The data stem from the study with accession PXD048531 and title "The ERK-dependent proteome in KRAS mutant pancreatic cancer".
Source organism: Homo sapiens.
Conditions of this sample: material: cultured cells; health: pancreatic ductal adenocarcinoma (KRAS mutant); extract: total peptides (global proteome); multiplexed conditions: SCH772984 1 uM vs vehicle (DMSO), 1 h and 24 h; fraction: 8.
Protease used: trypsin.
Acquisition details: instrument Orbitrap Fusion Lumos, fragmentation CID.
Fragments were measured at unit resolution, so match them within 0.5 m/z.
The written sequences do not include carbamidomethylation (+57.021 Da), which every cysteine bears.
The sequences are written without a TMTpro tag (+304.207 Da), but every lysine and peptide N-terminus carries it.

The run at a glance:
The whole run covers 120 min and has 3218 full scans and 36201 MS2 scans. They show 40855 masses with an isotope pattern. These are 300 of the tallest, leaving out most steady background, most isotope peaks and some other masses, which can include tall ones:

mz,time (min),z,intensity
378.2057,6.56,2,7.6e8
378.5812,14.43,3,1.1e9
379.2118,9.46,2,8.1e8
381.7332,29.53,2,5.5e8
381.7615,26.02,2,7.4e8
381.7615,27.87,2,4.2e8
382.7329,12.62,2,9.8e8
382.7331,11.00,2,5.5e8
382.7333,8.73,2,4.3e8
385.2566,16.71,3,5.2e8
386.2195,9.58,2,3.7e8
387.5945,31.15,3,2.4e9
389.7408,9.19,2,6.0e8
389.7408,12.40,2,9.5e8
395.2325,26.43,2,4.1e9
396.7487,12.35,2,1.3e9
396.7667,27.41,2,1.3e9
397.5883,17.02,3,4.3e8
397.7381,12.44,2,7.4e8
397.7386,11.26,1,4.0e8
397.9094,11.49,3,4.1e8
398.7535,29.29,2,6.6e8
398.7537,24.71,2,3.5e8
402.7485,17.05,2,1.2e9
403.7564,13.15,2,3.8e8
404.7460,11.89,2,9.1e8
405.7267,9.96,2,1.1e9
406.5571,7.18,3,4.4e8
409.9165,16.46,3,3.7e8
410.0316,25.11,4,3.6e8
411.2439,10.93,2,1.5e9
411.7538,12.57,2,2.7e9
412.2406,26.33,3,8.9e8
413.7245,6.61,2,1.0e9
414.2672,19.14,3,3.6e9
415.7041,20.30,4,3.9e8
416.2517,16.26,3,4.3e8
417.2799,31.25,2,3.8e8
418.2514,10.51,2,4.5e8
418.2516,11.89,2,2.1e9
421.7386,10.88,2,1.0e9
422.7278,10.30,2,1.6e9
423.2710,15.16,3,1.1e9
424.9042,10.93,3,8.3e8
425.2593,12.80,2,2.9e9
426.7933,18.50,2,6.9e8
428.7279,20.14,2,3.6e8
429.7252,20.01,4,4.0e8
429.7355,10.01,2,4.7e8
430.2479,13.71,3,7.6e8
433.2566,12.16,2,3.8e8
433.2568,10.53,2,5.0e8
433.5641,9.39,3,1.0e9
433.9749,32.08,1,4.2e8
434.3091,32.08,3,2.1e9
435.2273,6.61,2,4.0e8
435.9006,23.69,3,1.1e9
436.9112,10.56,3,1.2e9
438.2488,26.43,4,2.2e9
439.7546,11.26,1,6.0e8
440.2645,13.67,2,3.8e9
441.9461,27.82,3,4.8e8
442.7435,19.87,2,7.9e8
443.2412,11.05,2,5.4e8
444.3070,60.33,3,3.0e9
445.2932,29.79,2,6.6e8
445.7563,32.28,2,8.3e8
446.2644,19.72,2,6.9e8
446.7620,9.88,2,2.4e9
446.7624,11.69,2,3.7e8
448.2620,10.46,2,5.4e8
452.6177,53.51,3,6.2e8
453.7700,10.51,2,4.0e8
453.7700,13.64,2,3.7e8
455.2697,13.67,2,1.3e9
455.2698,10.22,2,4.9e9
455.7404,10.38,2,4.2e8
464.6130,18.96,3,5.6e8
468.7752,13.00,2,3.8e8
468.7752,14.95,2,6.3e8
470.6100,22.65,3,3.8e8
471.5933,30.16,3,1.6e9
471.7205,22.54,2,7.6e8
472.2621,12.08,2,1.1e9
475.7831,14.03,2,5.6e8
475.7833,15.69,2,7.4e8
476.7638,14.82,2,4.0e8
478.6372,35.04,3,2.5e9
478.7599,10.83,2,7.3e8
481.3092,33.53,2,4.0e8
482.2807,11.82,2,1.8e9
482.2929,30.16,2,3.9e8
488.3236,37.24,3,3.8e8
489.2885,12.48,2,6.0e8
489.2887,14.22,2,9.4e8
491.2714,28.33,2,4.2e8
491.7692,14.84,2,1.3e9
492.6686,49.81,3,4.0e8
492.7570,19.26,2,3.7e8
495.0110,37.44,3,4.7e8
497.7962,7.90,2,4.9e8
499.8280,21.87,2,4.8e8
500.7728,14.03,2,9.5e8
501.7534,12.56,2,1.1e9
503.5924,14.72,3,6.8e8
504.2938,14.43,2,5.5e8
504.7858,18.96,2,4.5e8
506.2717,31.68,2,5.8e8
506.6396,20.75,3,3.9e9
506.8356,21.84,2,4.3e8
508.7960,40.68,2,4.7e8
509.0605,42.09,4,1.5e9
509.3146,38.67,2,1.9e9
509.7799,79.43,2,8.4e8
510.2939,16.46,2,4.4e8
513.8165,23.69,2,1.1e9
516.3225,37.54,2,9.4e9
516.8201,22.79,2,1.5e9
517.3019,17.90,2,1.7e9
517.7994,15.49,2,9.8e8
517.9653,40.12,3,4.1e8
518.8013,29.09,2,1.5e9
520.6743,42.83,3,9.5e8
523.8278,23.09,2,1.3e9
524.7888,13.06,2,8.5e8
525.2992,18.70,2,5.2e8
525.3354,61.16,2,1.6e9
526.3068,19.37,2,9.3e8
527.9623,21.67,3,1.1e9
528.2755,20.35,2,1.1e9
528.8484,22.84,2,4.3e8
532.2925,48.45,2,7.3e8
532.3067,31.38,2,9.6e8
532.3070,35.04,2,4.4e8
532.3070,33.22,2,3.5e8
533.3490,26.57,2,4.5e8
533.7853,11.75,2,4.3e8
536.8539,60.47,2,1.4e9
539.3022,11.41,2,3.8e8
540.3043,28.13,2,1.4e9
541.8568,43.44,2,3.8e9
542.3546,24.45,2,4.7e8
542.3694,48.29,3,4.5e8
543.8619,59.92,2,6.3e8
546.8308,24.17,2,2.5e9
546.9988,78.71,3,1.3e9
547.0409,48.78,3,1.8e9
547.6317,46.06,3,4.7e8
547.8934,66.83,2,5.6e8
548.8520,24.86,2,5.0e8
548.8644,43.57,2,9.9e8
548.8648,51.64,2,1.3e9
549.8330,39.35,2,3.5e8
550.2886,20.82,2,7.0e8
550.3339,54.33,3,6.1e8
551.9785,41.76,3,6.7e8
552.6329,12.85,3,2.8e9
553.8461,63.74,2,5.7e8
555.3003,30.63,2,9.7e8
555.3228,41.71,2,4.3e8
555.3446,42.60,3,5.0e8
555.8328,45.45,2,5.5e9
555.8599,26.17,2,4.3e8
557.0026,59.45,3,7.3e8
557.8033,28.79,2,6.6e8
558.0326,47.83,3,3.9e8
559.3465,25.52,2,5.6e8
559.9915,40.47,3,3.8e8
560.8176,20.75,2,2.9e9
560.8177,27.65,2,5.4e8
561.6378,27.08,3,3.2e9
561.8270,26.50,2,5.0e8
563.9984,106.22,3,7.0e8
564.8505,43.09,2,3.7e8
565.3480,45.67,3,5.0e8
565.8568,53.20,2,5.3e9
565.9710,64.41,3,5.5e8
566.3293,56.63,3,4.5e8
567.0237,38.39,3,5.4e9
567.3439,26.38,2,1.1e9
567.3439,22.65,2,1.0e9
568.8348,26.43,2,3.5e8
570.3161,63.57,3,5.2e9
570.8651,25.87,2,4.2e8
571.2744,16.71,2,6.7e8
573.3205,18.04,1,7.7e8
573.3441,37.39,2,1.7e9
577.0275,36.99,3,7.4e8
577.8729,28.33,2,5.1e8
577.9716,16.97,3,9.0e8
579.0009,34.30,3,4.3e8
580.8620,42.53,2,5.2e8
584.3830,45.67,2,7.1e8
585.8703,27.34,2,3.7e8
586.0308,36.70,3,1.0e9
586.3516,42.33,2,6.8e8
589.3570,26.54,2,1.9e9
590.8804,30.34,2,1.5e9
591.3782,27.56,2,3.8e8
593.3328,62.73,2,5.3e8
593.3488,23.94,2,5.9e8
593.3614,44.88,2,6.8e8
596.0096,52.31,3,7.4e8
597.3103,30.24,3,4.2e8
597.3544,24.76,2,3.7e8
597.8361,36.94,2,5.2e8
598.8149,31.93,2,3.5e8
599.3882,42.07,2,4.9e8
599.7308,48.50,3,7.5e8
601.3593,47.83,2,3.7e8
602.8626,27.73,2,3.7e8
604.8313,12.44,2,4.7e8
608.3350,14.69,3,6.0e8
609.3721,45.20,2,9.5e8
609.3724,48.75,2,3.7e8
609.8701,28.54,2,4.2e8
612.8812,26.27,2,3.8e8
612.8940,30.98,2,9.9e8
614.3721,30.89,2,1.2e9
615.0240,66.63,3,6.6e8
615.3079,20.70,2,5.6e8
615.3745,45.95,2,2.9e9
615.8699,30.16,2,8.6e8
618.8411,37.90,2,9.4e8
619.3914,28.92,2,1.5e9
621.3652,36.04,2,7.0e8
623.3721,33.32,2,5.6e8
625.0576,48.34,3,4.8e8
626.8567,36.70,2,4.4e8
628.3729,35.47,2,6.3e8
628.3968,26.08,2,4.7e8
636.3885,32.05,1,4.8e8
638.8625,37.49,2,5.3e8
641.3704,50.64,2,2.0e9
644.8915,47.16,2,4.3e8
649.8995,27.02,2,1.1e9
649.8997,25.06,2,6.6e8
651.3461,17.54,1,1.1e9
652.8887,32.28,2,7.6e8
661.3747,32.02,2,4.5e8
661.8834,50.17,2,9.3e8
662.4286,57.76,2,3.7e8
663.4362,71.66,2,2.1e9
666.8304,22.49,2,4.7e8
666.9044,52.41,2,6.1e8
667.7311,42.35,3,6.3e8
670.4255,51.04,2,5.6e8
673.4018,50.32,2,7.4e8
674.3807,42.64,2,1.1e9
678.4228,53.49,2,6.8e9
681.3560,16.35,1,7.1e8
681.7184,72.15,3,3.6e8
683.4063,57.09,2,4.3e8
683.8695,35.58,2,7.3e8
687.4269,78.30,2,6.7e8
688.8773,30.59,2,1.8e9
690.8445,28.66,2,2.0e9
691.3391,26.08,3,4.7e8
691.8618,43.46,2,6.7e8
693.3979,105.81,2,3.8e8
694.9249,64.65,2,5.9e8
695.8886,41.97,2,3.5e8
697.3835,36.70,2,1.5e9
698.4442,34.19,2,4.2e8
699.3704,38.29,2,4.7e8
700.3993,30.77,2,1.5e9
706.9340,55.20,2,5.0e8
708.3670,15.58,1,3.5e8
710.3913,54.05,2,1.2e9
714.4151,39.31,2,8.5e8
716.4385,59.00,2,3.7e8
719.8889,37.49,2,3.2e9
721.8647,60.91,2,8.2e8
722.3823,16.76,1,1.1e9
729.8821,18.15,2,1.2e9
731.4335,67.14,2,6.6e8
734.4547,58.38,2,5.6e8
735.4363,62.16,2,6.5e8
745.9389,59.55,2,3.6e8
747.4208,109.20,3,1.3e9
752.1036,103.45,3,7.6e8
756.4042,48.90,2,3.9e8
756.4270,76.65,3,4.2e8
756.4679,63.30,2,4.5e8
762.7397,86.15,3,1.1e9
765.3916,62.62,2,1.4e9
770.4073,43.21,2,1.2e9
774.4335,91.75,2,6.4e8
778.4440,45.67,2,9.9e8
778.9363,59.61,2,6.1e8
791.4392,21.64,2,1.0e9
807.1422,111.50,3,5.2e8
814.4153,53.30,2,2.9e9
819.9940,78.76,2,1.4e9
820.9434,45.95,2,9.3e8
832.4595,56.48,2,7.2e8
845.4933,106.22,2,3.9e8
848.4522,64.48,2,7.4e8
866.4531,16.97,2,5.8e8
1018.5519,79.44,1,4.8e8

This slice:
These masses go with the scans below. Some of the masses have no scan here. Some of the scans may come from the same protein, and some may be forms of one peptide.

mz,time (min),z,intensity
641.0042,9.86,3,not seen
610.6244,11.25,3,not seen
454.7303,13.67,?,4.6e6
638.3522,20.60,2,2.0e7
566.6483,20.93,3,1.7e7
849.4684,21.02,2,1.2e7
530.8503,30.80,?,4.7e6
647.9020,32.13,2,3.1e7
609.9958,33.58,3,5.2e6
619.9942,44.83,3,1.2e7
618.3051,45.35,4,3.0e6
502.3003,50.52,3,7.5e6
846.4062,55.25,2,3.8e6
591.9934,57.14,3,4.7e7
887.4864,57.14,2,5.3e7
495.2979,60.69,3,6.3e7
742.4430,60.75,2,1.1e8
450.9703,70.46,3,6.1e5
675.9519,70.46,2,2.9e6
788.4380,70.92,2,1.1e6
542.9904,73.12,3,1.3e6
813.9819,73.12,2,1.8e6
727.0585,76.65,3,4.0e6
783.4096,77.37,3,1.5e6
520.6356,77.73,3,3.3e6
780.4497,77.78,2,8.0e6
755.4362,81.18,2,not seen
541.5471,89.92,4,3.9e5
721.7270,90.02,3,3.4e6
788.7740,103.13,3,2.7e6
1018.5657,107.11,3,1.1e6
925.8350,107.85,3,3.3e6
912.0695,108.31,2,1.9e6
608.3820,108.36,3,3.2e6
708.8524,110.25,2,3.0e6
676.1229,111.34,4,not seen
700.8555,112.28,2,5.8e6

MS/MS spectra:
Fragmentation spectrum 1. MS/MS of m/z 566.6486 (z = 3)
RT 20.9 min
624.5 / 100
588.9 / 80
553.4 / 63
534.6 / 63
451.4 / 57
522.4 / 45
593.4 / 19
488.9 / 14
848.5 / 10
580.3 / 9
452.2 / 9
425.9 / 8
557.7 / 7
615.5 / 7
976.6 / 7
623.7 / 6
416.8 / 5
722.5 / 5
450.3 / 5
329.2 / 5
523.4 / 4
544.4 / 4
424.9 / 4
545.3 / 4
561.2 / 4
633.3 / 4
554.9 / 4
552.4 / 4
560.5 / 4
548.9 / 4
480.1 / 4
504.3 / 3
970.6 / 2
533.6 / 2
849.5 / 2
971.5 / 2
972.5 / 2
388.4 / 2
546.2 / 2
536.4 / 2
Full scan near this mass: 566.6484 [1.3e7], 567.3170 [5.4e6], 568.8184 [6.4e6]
Call: AEQSQQEAAK [0.99]
Fragment assignments:
624.5 → b9++
588.9 → b8++
553.4 → b7++
451.4 → y1+
522.4 → y2+
593.4 → y3+
488.9 → b6++
848.5 → b5+
580.3 → b8-H2O++ or b8-NH3++
452.2 → y1+ isotope
425.9 → y5++
976.6 → b6+
722.5 → y4+
523.4 → y2+ isotope
544.4 → b7-H2O++
424.9 → b5++
633.3 → b3+
533.6 → y7++
849.5 → b5+ isotope

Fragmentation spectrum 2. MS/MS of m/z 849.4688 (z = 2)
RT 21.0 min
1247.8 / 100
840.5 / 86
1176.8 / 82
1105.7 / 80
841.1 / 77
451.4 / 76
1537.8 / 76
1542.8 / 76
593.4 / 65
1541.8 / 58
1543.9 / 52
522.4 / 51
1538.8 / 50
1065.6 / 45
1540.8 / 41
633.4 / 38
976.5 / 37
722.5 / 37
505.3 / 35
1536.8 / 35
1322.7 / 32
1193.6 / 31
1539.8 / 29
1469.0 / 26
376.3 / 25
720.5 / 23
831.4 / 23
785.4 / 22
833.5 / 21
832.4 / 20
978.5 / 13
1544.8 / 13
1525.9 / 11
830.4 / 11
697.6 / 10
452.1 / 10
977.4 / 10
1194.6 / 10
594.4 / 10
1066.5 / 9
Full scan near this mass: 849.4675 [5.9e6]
The same neutral mass as scan 1, at another charge and at about the same time. Shared peaks include that scan's b3+, b6+, y1+, y2+, y3+ and y4+.
Call: AEQSQQEAAK [0.99]
Fragment assignments:
840.5 → parent-H2O++
1105.7 → b7+
451.4 → y1+
593.4 → y3+
522.4 → y2+
1065.6 → y7+
633.4 → b3+
976.5 → b6+
722.5 → y4+
505.3 → b2+
1322.7 → y9+
1193.6 → y8+
376.3 → b1+
720.5 → b4+
831.4 → b5-NH3+
833.5 → y5-NH3+
978.5 → y6+
830.4 → b5-H2O+
977.4 → b6+ isotope
1194.6 → y8+ isotope
594.4 → y3+ isotope
1066.5 → y7+ isotope

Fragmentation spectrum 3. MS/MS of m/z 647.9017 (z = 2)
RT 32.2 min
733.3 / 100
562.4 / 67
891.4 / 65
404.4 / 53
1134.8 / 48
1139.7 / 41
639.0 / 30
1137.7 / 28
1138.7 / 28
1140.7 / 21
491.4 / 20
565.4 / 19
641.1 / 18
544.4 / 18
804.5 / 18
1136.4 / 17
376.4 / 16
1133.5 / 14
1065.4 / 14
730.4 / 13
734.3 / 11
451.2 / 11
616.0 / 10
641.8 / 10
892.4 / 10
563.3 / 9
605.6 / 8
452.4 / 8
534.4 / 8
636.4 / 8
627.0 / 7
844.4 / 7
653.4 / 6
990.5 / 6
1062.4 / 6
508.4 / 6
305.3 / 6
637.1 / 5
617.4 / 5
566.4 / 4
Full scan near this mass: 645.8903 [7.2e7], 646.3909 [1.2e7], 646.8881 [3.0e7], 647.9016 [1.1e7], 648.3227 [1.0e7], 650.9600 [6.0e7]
Call: VSAPAGGK [0.99]
Fragment assignments:
733.3 → y5+
562.4 → b3+
891.4 → y7+
404.4 → b1+
639.0 → parent-H2O++
491.4 → b2+
565.4 → y3+
544.4 → b3-H2O+
804.5 → y6+
376.4 → a1+
730.4 → b5+
734.3 → y5+ isotope
451.2 → y1+
892.4 → y7+ isotope
563.3 → b3+ isotope
534.4 → a3+
636.4 → y4+
844.4 → b7+
508.4 → y2+
566.4 → y3+ isotope

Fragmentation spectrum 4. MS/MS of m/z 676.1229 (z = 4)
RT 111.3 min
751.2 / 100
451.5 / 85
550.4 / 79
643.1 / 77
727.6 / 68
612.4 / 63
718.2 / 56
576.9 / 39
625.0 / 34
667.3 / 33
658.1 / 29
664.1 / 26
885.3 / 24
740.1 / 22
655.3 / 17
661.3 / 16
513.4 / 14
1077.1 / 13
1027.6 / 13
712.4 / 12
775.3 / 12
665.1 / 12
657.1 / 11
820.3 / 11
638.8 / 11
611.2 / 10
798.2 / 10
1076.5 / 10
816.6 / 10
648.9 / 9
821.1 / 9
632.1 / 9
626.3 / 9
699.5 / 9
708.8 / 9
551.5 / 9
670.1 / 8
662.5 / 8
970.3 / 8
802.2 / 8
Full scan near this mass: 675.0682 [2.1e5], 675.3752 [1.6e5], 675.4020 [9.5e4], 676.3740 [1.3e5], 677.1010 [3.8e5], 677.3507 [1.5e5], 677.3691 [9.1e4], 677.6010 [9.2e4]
Call: YMNSGPVVAMVWEGLNVVK [0.90]
Fragment assignments:
451.5 → y1+
550.4 → y2+
727.6 → b11++
612.4 → b9++
625.0 → y8++
885.3 → b13++
740.1 → y10++
775.3 → y11++
820.3 → b12++
1076.5 → b17++
551.5 → y2+ isotope
970.3 → b15++

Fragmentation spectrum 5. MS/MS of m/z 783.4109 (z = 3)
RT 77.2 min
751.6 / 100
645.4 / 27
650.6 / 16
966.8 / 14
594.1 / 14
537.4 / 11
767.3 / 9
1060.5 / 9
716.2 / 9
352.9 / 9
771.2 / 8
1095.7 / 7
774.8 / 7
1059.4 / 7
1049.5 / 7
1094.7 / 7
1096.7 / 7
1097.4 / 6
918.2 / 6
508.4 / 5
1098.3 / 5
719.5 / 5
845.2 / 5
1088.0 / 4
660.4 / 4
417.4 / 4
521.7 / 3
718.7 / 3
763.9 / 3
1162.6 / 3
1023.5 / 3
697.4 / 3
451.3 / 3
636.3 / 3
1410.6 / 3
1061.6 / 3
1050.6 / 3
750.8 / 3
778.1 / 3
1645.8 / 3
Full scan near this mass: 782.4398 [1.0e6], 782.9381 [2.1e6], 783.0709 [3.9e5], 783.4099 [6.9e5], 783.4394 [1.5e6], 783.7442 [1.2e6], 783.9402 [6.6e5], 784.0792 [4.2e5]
Call: RQDQLQLLMEEQDLER [0.99]
Fragment assignments:
650.6 → b8++
966.8 → b13++
594.1 → b7++
537.4 → b6++
716.2 → b9++
352.9 → b3++
1049.5 → y8+
845.2 → b11++
1088.0 → b15++
660.4 → y5+
417.4 → y3+
1162.6 → y9+
1050.6 → y8+ isotope

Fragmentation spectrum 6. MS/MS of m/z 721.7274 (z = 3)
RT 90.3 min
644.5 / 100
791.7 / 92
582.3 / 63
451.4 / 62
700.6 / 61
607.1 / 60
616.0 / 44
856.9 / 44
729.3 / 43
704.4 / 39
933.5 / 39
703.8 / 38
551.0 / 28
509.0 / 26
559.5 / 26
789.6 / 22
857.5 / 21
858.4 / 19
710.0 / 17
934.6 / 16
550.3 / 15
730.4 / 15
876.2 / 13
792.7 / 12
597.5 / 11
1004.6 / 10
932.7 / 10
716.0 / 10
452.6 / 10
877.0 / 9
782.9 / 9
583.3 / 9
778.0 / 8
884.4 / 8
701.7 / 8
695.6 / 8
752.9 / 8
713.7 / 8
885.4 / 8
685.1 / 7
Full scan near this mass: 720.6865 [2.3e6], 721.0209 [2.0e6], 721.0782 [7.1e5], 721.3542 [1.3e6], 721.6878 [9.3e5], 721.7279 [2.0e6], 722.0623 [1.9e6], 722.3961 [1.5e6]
Call: HGFNQQTLGFFMK [0.99]
Fragment assignments:
644.5 → b9++
791.7 → b11++
582.3 → y2+
451.4 → y1+
616.0 → b8++
856.9 → b12++
729.3 → y3+
933.5 → y5+
509.0 → b6++
559.5 → b7++
934.6 → y5+ isotope
550.3 → b7-H2O++
730.4 → y3+ isotope
876.2 → y4+
716.0 → parent-H2O+++
452.6 → y1+ isotope
583.3 → y2+ isotope

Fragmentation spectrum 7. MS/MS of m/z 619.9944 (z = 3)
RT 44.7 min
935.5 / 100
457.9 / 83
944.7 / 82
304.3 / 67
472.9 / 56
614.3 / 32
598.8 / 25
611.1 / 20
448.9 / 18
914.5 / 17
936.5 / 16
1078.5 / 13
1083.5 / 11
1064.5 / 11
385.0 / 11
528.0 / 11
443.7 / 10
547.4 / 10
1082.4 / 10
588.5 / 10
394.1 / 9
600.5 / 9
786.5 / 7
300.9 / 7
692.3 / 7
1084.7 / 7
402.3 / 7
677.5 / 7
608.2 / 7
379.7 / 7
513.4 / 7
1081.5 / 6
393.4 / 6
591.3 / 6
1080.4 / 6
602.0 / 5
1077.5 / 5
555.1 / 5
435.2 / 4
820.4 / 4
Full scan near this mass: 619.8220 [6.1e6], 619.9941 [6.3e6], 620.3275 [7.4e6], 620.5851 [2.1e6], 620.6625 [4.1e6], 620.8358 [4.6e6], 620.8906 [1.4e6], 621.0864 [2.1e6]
Call: AHSWQPGIQNPYR [0.99]
Fragment assignments:
457.9 → b5++
944.7 → y8+
472.9 → y8++
614.3 → parent-H2O+++
914.5 → b5+
385.0 → b4-H2O++
394.1 → b4++
600.5 → b3+
786.5 → b4+
300.9 → b3++
677.5 → y5+
513.4 → b2+
591.3 → b8++
435.2 → y3+

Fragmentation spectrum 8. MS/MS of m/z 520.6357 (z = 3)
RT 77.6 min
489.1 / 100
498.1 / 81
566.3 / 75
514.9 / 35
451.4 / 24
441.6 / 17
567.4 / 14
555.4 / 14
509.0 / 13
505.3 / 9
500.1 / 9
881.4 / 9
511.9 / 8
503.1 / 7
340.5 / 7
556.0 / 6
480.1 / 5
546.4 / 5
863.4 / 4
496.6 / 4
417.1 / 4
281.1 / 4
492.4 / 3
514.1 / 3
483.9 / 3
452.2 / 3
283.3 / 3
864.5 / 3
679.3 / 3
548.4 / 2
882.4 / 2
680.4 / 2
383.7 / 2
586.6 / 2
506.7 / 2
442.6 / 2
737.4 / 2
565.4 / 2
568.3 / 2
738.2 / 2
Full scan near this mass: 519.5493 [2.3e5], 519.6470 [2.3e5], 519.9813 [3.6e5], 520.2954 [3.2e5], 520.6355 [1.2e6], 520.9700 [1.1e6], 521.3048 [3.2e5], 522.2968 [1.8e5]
Call: GFLDGSLDK [0.99]
Fragment assignments:
489.1 → b7-H2O++
498.1 → b7++
566.3 → y2+
514.9 → parent-H2O+++
451.4 → y1+
441.6 → b6++
567.4 → y2+ isotope
555.4 → b8++
509.0 → b2+
881.4 → b6+
863.4 → b6-H2O+
452.2 → y1+ isotope
864.5 → b6-H2O+ isotope
679.3 → y3+
548.4 → y2-H2O+
882.4 → b6+ isotope
383.7 → y4++
737.4 → b4+

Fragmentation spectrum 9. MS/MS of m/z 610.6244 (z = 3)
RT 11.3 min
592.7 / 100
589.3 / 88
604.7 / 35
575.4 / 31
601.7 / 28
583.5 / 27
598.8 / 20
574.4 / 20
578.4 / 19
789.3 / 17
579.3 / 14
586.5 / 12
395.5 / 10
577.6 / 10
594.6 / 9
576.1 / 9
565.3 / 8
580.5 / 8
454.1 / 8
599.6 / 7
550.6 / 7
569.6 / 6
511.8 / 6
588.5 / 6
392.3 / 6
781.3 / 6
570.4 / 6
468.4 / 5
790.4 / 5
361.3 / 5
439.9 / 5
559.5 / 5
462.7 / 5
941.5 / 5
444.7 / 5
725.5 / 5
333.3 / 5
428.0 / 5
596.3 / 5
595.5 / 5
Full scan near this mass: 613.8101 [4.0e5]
Call: YQSGGGSVSENHM[Oxidation]R selected as M+1 [0.35]; alternatively other [0.65]
Fragment assignments:
604.7 → parent-H2O+++
578.4 → b2-H2O+
789.3 → y6+
395.5 → y6++
511.8 → b8-H2O++
468.4 → b1+
790.4 → y6+ isotope
941.5 → b7+
444.7 → y7++
596.3 → b2+

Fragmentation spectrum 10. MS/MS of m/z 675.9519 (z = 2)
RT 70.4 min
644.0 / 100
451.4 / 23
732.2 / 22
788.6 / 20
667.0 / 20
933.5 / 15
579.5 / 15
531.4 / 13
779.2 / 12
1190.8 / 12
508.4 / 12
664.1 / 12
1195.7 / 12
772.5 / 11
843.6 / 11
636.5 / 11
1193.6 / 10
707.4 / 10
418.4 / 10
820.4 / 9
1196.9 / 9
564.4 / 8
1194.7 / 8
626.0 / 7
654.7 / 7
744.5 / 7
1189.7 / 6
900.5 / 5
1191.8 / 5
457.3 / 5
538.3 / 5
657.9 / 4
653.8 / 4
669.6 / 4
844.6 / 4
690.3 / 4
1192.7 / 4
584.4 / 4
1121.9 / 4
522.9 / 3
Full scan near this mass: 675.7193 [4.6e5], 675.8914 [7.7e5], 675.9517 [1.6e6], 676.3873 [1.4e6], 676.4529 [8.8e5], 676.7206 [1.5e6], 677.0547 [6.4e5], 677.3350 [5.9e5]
Call: LLLQAGK [0.99]
Fragment assignments:
644.0 → b3+
451.4 → y1+
667.0 → parent-H2O++
933.5 → y6+
579.5 → y3+
531.4 → b2+
508.4 → y2+
772.5 → b4+
843.6 → b5+
707.4 → y4+
418.4 → b1+
820.4 → y5+
744.5 → a4+
900.5 → b6+
844.6 → b5+ isotope
690.3 → y4-NH3+

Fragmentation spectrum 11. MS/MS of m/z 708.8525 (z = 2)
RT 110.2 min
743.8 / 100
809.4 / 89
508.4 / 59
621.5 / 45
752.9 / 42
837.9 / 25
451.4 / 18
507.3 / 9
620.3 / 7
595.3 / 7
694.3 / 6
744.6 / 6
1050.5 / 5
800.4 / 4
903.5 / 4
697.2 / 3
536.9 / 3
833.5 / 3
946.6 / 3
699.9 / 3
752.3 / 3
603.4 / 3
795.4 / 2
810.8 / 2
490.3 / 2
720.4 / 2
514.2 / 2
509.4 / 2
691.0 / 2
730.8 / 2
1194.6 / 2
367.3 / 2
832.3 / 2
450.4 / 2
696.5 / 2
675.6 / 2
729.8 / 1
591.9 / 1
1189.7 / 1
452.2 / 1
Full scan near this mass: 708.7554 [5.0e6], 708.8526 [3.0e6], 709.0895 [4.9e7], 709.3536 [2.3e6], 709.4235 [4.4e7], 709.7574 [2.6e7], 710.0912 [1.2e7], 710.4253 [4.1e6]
Call: MWPLAFGSGM[Oxidation] [0.65]; alternatively other [0.35]
Fragment assignments:
1050.5 → b6+
903.5 → b5+
699.9 → parent-H2O++
795.4 → y8+
514.2 → y5+
1194.6 → b8+

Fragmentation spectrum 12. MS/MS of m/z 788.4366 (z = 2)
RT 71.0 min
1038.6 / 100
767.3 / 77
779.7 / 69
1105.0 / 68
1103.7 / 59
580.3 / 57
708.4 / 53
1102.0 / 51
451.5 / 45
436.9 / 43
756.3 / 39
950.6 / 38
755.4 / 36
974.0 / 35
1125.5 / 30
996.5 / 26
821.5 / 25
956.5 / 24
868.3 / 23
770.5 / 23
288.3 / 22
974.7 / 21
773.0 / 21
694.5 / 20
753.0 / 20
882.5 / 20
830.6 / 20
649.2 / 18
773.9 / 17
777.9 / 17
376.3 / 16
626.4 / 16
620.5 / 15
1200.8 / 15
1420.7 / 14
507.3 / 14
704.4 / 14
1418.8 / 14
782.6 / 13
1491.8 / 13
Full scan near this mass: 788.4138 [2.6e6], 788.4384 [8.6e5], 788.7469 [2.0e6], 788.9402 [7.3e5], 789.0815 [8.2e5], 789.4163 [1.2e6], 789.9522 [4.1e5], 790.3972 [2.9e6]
Call: AMLFDENK [0.90]; alternatively AMLFDNEK [0.10]
Two adjacent residues could be the other way round.
Fragment assignments under the best match:
767.3 → b4+
779.7 → parent-H2O++
451.5 → y1+
1125.5 → b7+
956.5 → y5+
694.5 → y3+
882.5 → b5+
376.3 → b1+
620.5 → b3+
1200.8 → y7+
507.3 → b2+

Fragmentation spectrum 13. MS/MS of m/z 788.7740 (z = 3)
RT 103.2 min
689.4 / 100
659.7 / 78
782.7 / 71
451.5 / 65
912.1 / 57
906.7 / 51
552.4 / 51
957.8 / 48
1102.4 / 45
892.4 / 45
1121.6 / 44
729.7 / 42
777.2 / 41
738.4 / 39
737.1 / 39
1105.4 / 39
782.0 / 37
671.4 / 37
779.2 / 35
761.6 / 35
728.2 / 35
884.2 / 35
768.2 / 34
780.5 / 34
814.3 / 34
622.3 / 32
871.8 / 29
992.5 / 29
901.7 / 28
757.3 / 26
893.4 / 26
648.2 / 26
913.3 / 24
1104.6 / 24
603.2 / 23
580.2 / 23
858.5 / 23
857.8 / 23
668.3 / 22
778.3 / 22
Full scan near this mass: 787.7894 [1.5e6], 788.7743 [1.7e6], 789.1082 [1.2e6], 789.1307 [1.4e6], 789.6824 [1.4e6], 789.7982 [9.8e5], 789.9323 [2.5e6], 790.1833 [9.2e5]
Call: MILDDGGDLTNLIHTK [0.90]
Fragment assignments:
689.4 → y3+
782.7 → parent-H2O+++
451.5 → y1+
552.4 → y2+
957.8 → b15++
892.4 → b5+
1121.6 → b8+
737.1 → y11++
782.0 → b12++
622.3 → y8++
893.4 → b5+ isotope
668.3 → b10++

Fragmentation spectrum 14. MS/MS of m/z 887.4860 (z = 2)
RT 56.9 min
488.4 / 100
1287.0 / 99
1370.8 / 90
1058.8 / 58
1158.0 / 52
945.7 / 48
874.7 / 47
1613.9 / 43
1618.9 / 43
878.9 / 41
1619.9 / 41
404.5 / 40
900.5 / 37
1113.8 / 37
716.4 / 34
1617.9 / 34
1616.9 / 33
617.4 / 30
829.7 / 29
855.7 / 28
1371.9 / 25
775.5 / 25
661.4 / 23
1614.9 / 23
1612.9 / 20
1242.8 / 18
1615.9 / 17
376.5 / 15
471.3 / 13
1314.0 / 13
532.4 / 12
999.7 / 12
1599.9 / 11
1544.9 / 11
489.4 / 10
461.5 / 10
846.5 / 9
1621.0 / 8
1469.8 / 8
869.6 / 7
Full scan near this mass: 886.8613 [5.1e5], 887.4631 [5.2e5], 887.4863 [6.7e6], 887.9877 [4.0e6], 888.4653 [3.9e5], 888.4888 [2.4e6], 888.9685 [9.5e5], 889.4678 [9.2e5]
Call: VGAENVAIVEPSER [0.99]
Fragment assignments:
488.4 → y4+
1287.0 → b10+
1370.8 → y13+
1058.8 → b8+
1158.0 → b9+
945.7 → b7+
874.7 → b6+
878.9 → parent-H2O++
404.5 → b1+
900.5 → y8+
1113.8 → y10+
716.4 → y6+
617.4 → y5+
829.7 → y7+
1371.9 → y13+ isotope
775.5 → b5+
661.4 → b4+
1242.8 → y11+
376.5 → a1+
471.3 → y4-NH3+
1314.0 → y12+
532.4 → b3+
999.7 → y9+
1599.9 → b13+
489.4 → y4+ isotope
461.5 → b2+
846.5 → a6+

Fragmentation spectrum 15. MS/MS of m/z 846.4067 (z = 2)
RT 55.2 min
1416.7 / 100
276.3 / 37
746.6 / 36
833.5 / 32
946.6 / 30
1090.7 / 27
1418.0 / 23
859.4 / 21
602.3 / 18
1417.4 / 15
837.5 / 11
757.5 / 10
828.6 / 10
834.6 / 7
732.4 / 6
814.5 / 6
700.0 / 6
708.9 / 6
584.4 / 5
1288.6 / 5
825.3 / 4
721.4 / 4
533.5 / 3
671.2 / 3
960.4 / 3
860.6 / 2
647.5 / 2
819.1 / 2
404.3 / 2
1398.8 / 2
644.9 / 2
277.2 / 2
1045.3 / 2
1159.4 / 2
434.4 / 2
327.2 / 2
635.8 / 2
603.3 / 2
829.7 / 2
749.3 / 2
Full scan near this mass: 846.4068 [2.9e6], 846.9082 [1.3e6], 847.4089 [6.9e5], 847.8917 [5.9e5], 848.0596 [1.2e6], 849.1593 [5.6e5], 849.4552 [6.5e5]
Call: EVNVSPCPTQPC [0.99]
Fragment assignments:
1416.7 → b10+
276.3 → y2+
746.6 → b4+
833.5 → b5+
946.6 → y8+
1090.7 → b7+
859.4 → y7+
602.3 → y5+
837.5 → parent-H2O++
834.6 → b5+ isotope
584.4 → y5-H2O+
1288.6 → b9+
533.5 → b2+
647.5 → b3+
404.3 → y3+
1398.8 → b10-H2O+
434.4 → b1+
603.3 → y5+ isotope

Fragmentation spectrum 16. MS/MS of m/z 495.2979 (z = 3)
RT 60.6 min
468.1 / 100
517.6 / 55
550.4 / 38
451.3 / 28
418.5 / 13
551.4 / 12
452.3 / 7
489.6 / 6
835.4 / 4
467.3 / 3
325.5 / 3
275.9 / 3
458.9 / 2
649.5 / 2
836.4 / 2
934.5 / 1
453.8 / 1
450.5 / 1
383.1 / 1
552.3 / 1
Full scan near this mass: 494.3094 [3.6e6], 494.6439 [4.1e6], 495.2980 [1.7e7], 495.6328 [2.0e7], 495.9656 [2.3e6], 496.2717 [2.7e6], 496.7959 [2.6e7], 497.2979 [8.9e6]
Call: CLADAVVK [0.85]; alternatively ENWTVVK [0.10]
Different peptides fit this precursor.
Fragment assignments under the best match:
468.1 → b6++
517.6 → b7++
550.4 → y2+
451.3 → y1+
418.5 → y5++ or b5++
551.4 → y2+ isotope
452.3 → y1+ isotope
489.6 → parent-H2O+++
835.4 → b5+
275.9 → y2++
458.9 → b6-H2O++
836.4 → b5+ isotope
934.5 → b6+

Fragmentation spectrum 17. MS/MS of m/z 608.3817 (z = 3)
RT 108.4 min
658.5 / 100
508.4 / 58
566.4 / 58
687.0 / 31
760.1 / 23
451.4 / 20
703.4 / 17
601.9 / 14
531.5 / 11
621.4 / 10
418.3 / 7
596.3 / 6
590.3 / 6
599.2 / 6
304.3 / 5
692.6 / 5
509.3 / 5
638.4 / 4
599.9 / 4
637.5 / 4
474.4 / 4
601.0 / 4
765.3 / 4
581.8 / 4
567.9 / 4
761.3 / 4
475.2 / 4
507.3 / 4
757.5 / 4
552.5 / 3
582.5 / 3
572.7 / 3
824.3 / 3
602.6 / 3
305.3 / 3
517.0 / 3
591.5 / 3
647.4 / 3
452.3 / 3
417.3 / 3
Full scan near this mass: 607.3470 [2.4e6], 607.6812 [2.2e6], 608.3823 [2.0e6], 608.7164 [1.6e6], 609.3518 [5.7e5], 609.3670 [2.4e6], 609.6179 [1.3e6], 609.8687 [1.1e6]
Call: LLLICDVALGK [0.99]
Fragment assignments:
658.5 → b9++
508.4 → y2+
566.4 → b7++
687.0 → b10++
451.4 → y1+
703.4 → y10++
601.9 → b8++
531.5 → b2+
621.4 → y3+
418.3 → b1+
692.6 → y4+
509.3 → y2+ isotope
757.5 → b4+
452.3 → y1+ isotope

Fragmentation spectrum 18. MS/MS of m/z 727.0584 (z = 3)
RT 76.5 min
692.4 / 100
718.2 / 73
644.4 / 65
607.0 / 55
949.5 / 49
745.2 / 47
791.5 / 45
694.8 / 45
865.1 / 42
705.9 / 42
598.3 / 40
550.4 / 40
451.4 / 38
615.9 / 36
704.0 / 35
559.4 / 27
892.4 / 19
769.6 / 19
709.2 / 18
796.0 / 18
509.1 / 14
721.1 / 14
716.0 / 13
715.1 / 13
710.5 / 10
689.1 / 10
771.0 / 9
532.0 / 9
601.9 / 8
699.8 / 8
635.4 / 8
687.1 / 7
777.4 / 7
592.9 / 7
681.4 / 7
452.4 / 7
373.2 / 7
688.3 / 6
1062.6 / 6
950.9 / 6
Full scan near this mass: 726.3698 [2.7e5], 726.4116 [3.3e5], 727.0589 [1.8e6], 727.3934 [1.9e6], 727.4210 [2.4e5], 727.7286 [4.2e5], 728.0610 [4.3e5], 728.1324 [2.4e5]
Compared with scan 6, this peptide measures about 15.99 Da heavier. Recurring here: scan 6's b6++, b7++, b8++, b9++, b11++ and y1+. Shifted by that mass, divided by the ion's charge: that scan's b12++ to 865.1, y2+ to 598.3, y3+ to 745.2, y4+ to 892.4, y5+ to 949.5.
Call: HGFNQQTLGFFM[Oxidation]K [0.99]
Fragment assignments:
718.2 → b10++
644.4 → b9++
607.0 → b8-H2O++
949.5 → y5+
745.2 → y3+
791.5 → b11++
865.1 → b12++
598.3 → y2+
550.4 → b7-H2O++
451.4 → y1+
615.9 → b8++
559.4 → b7++
892.4 → y4+
709.2 → b10-H2O++ or b10-NH3++
509.1 → b6++
721.1 → parent-H2O+++
532.0 → y6++
635.4 → b9-H2O++
452.4 → y1+ isotope
373.2 → y3++
1062.6 → y6+

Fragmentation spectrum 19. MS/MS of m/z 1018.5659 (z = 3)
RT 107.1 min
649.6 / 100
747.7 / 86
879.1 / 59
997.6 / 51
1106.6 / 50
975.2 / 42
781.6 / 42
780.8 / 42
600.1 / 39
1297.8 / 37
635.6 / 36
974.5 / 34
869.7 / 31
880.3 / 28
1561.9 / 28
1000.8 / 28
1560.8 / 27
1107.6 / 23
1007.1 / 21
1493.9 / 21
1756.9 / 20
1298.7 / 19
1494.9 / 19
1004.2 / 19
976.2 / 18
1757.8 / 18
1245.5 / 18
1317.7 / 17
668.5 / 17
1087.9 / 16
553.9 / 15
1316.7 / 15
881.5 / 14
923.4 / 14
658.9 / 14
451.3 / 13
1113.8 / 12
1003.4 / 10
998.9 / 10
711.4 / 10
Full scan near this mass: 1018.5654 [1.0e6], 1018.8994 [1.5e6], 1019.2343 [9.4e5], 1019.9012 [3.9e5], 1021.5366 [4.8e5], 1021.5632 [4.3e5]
Call: AVVHGILM[Oxidation]GVPVPFPIPEPDGCK [0.90]
Fragment assignments:
649.6 → b10++
747.7 → b12++
879.1 → y13++
1106.6 → y7+
780.8 → y11++
600.1 → b9++
1297.8 → b10+
974.5 → b16++
869.7 → b14++
1561.9 → y11+ isotope
1560.8 → y11+
1107.6 → y7+ isotope
1493.9 → b12+
1756.9 → y13+
1494.9 → b12+ isotope
1757.8 → y13+ isotope
668.5 → y3+
1087.9 → b18++
553.9 → y7++
1316.7 → y9+
658.9 → y9++
451.3 → y1+
711.4 → b4+

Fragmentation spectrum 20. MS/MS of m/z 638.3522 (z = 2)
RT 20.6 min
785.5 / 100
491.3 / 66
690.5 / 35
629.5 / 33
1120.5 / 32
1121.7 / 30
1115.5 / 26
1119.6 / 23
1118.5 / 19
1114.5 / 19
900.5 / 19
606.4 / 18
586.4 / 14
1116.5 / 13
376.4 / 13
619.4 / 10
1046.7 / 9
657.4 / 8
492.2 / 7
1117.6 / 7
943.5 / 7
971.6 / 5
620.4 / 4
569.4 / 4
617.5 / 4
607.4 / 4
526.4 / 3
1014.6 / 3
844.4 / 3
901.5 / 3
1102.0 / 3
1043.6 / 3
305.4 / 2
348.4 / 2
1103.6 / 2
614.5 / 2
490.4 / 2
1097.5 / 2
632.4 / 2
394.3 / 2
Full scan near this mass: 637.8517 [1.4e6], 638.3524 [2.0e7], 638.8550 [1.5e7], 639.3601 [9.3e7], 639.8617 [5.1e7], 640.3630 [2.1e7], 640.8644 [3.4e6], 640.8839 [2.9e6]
Call: ADGAAPGVASR [0.99]
Fragment assignments:
785.5 → y9+
491.3 → b2+
690.5 → b5+
629.5 → parent-H2O++
900.5 → y10+
586.4 → y6+
376.4 → b1+
619.4 → b4+
657.4 → y7+
492.2 → b2+ isotope
943.5 → b8+
620.4 → b4+ isotope
569.4 → y6-NH3+
1014.6 → b9+
844.4 → b7+
901.5 → y10+ isotope
348.4 → a1+

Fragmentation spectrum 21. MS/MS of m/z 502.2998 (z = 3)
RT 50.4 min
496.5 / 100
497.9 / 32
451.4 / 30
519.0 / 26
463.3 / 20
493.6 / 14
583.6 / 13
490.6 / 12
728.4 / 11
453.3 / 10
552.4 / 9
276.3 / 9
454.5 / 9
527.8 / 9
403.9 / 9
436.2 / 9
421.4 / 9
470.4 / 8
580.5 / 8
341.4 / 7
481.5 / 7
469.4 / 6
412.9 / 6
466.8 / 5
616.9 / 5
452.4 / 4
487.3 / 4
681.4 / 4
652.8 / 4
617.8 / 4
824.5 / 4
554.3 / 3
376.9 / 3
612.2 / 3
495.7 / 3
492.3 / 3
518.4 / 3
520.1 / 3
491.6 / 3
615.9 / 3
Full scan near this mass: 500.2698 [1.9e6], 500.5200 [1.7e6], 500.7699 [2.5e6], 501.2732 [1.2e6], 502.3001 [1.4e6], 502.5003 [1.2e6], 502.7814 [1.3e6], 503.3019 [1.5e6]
Call: ALYTATEK [0.99]
Fragment assignments:
496.5 → parent-H2O+++
451.4 → y1+
519.0 → b7-H2O++
463.3 → b6++
527.8 → b7++
403.9 → b5-H2O++
580.5 → y2+
341.4 → y3++
412.9 → b5++
452.4 → y1+ isotope
681.4 → y3+
824.5 → b5+
376.9 → y4++

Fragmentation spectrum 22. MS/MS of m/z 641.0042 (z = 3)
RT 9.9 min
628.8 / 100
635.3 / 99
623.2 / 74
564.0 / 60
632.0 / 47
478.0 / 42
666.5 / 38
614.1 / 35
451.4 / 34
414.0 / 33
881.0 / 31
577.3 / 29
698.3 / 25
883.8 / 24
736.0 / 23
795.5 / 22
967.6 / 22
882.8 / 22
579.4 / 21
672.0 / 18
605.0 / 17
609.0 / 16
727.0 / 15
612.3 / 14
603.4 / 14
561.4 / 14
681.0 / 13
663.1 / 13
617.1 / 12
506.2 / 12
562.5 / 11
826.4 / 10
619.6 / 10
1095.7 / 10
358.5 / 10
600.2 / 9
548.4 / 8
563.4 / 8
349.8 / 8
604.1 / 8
Call: QQHQQGDESQK [0.99]
Fragment assignments:
635.3 → parent-H2O+++
564.0 → b7++
478.0 → b5++
666.5 → y3+
451.4 → y1+
414.0 → b4++
698.3 → b3+
736.0 → b10++ or y10-H2O++
795.5 → y4+
967.6 → y6+
579.4 → y2+
672.0 → b9++ or y9-H2O++
727.0 → b10-H2O++
612.3 → y8++
603.4 → y8-H2O++
561.4 → b2+
681.0 → y9++
663.1 → b9-H2O++
506.2 → b6++
826.4 → b4+
1095.7 → y7+
548.4 → y7++
349.8 → b3++
604.1 → y8-NH3++

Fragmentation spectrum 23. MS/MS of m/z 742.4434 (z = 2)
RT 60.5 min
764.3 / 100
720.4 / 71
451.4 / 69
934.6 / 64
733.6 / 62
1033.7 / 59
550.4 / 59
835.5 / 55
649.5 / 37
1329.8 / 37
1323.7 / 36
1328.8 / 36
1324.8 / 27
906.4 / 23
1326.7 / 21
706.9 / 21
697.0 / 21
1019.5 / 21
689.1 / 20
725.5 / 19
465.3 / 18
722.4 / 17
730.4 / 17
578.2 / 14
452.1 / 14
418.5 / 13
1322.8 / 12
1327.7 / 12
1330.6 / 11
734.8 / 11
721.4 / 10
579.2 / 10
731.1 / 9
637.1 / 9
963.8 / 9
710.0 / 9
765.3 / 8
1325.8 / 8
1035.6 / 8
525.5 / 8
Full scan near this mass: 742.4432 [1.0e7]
Call: CLADAVVK [0.99]
Fragment assignments:
764.3 → b4+
720.4 → y4+
451.4 → y1+
934.6 → b6+
733.6 → parent-H2O++
1033.7 → b7+
550.4 → y2+ or a2+
835.5 → y5+
649.5 → y3+ or b3+
906.4 → y6+
1019.5 → y7+
465.3 → b1+
578.2 → b2+
418.5 → y5++
721.4 → y4+ isotope
765.3 → b4+ isotope

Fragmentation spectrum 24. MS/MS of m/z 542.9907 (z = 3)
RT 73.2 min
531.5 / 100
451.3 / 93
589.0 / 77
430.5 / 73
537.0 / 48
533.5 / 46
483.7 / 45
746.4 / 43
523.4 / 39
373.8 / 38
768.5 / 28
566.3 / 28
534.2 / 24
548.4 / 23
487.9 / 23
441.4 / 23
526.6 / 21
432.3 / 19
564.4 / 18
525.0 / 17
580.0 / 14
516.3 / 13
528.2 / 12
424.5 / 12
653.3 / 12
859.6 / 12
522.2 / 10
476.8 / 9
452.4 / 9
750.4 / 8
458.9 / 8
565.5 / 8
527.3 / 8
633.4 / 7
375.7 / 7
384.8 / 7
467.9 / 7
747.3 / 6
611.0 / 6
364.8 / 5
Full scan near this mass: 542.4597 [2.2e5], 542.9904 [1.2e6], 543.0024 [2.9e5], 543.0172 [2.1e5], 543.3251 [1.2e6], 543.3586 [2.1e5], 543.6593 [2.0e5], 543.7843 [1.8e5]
Call: LNTIIDSDK [0.99]
Fragment assignments:
531.5 → b7++
451.3 → y1+
589.0 → b8++
430.5 → b5++
537.0 → parent-H2O+++
746.4 → b4+
373.8 → b4++
768.5 → y4+
566.3 → y2+
548.4 → y7++ or y2-H2O+
487.9 → b6++
441.4 → y5++
432.3 → y5-H2O++
580.0 → b8-H2O++
653.3 → y3+
859.6 → b5+
452.4 → y1+ isotope
750.4 → y4-H2O+
633.4 → b3+
375.7 → y4-H2O++
384.8 → y4++
747.3 → b4+ isotope
364.8 → b4-H2O++

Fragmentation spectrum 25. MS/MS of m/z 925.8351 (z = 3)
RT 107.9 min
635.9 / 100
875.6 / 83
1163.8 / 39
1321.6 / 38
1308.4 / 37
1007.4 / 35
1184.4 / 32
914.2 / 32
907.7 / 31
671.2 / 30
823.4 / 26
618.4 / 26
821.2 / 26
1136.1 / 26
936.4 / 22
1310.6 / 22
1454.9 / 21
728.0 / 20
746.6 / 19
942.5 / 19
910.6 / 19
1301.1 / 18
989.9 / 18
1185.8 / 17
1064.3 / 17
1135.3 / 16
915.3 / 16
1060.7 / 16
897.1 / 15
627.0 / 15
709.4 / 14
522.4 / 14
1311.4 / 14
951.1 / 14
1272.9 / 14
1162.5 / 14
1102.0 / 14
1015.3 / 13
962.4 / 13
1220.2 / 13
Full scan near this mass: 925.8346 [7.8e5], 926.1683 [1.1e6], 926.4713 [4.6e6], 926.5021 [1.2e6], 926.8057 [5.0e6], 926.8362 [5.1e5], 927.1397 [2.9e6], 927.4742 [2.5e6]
Call: TVLQEPVQAAIWQALNHYAYR [0.99]
Fragment assignments:
635.9 → b9++
875.6 → b5+
1321.6 → y10+
1007.4 → y8+
1184.4 → b18++
823.4 → y6+
618.4 → b3+
821.2 → b12++
1136.1 → y19++
936.4 → y7+
1454.9 → b11+
728.0 → b11++
746.6 → b4+
1301.1 → b20++
1185.8 → y20++
709.4 → y5+
951.1 → y16++
1015.3 → y17++

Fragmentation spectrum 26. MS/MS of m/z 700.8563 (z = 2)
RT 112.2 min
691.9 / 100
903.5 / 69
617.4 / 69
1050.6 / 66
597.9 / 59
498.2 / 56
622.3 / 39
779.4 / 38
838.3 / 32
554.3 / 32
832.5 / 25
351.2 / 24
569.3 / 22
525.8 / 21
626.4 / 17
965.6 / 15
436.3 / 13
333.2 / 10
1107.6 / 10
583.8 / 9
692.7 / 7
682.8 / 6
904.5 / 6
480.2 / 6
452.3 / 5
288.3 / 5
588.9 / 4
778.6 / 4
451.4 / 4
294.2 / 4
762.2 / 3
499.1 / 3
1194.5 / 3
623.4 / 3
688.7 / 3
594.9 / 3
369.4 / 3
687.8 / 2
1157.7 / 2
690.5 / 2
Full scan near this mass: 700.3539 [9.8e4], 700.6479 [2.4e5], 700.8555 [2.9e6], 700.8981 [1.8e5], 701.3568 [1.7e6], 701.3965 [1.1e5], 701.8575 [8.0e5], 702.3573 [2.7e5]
Call: MWPLAFGSGM [0.99]
Fragment assignments:
691.9 → parent-H2O++
903.5 → b5+
1050.6 → b6+
498.2 → y5+
622.3 → b2+
779.4 → y8+
832.5 → b4+
351.2 → y4+
569.3 → y6+
965.6 → y9+
436.3 → b1+
333.2 → y4-H2O+
1107.6 → b7+
904.5 → b5+ isotope
480.2 → y5-H2O+
294.2 → y3+
499.1 → y5+ isotope
1194.5 → b8+
623.4 → b2+ isotope

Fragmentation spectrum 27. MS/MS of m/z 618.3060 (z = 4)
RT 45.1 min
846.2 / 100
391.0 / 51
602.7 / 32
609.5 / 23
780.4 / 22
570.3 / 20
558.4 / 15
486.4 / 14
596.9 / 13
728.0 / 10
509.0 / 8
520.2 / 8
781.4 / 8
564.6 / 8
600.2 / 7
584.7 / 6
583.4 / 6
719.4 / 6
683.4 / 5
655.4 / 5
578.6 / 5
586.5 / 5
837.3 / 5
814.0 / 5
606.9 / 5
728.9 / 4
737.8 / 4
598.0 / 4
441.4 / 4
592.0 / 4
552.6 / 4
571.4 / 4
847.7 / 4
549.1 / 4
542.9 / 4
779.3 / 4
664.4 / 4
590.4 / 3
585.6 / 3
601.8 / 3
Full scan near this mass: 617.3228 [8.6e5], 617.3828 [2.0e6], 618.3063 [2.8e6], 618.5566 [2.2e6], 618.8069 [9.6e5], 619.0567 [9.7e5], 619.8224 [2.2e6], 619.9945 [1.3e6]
Call: ATLECHPLTM[Oxidation]TDPIEEHR [0.99]
Fragment assignments:
846.2 → b12++
391.0 → y6++
780.4 → y6+
570.3 → y4+
728.0 → y12++
509.0 → b6++
781.4 → y6+ isotope
719.4 → b4+
683.4 → y5+
571.4 → y4+ isotope
664.4 → b9++
590.4 → b3+

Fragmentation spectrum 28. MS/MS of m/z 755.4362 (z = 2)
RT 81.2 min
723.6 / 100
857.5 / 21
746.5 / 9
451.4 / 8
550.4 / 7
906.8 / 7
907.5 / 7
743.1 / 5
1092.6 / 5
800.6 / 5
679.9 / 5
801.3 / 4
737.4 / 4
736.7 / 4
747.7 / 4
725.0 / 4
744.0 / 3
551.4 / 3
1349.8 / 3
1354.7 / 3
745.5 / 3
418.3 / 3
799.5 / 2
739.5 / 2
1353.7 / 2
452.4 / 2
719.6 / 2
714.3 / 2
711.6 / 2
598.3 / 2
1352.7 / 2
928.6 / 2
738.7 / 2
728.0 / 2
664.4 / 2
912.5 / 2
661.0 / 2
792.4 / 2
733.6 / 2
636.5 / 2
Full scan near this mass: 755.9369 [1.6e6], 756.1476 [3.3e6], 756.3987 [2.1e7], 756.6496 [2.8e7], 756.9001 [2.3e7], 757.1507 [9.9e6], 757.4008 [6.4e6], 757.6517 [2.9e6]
Call: LSMYLM[Oxidation]K [0.99]
Fragment assignments:
857.5 → y4-NH3+
746.5 → parent-H2O++
451.4 → y1+
1092.6 → y6+
418.3 → b1+
799.5 → b4+
452.4 → y1+ isotope
711.6 → y3+
598.3 → y2+
912.5 → b5+
636.5 → b3+

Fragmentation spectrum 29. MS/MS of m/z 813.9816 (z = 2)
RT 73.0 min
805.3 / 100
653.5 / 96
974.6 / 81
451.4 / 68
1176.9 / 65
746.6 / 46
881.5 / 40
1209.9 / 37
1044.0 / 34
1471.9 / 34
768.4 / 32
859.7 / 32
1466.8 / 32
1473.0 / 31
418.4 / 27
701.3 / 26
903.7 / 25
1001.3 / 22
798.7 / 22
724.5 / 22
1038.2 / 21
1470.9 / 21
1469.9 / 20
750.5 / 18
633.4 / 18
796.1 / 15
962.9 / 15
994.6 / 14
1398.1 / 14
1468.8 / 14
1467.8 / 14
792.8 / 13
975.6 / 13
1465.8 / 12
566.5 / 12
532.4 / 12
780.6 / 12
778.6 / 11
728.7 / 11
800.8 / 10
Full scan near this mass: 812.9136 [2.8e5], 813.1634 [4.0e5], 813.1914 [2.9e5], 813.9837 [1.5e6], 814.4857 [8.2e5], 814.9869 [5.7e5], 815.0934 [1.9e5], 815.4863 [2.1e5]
The same neutral mass as scan 24, at another charge and at about the same time. The peaks in common include scan 24's b3+, b4+, b5+, y1+, y2+, y3+ and y4+.
Call: LNTIIDSDK [0.99]
Fragment assignments:
805.3 → parent-H2O++
653.5 → y3+
974.6 → b6+
451.4 → y1+
1176.9 → b8+
746.6 → b4+
881.5 → y5+
1209.9 → y8+
768.4 → y4+
859.7 → b5+
418.4 → b1+
750.5 → y4-H2O+
633.4 → b3+
994.6 → y6+
975.6 → b6+ isotope
566.5 → y2+
532.4 → b2+

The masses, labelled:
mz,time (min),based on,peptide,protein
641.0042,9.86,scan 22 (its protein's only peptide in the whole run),QQHQQGDESQK,SEMA3C (rests on one peptide)
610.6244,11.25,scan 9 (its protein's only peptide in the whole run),YQSGGGSVSENHM[Oxidation]R selected as M+1 (only a guess),"CYP20A1, if the peptide is right (rests on one peptide)"
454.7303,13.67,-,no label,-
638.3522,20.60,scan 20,ADGAAPGVASR,EHBP1L1
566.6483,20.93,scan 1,AEQSQQEAAK,CLIP1
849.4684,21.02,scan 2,AEQSQQEAAK,CLIP1
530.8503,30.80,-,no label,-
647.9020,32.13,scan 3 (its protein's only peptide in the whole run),VSAPAGGK,SEMA4B (rests on one peptide)
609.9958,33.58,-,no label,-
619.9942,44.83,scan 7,AHSWQPGIQNPYR,EHBP1L1
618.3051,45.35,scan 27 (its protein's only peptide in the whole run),ATLECHPLTM[Oxidation]TDPIEEHR,KIF2C (rests on one peptide)
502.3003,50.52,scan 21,ALYTATEK,CLIP1
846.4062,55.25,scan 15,EVNVSPCPTQPC,NPC2
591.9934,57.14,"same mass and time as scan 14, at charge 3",VGAENVAIVEPSER,SQOR
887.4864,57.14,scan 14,VGAENVAIVEPSER,SQOR
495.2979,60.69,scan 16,CLADAVVK,MICOS10
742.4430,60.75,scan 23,CLADAVVK,MICOS10
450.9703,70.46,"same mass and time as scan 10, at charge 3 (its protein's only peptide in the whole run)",LLLQAGK,MRM1 (rests on one peptide)
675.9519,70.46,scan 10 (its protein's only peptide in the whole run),LLLQAGK,MRM1 (rests on one peptide)
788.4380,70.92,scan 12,AMLFDENK,CDC42BPB
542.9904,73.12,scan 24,LNTIIDSDK,ABCC4
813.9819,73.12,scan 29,LNTIIDSDK,ABCC4
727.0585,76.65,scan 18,HGFNQQTLGFFM[Oxidation]K,ZMPSTE24
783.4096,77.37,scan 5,RQDQLQLLMEEQDLER,EHBP1L1
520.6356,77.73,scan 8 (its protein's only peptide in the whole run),GFLDGSLDK,CYP20A1 (rests on one peptide)
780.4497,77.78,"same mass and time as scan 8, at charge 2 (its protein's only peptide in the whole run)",GFLDGSLDK,CYP20A1 (rests on one peptide)
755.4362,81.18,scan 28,LSMYLM[Oxidation]K,SQOR
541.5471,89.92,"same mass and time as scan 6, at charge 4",HGFNQQTLGFFMK,ZMPSTE24
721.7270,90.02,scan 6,HGFNQQTLGFFMK,ZMPSTE24
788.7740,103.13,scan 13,MILDDGGDLTNLIHTK,AHCY
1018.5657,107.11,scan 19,AVVHGILM[Oxidation]GVPVPFPIPEPDGCK,NPC2
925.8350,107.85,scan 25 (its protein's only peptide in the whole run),TVLQEPVQAAIWQALNHYAYR,CDC27 (rests on one peptide)
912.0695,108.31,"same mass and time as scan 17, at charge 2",LLLICDVALGK,PARP4
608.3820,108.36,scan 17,LLLICDVALGK,PARP4
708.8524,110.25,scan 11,MWPLAFGSGM[Oxidation] (uncertain),"MICOS10, if the peptide is right"
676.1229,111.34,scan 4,YMNSGPVVAMVWEGLNVVK,NME2 (or a close relative)
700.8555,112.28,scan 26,MWPLAFGSGM,MICOS10

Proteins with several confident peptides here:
- Scans 1, 2 and 21: 2 peptides of CAP-Gly domain-containing linker protein 1 (CLIP1, P30622). These scans cover residues 590-597 and 986-995 of its 1438 residues.
- Scans 5, 7 and 20: 3 peptides of EH domain-binding protein 1-like protein 1 (EHBP1L1, Q8N3D4). These scans cover residues 55-67, 1200-1210 and 1421-1436 of its 1523 residues.
- Scans 14 and 28: 2 peptides of Sulfide:quinone oxidoreductase, mitochondrial (SQOR, Q9Y6N5). These scans cover residues 66-79 and 412-418 of its 450 residues.
- Scans 15 and 19: 2 peptides of NPC intracellular cholesterol transporter 2 (NPC2, P61916). These scans cover residues 36-47 and 72-94 of its 151 residues.
- Scans 16, 23 and 26: 2 peptides of MICOS complex subunit MIC10 (MICOS10, Q5TGZ0). These scans cover residues 13-20 and 40-49 of its 78 residues. Scan 11 may belong here too.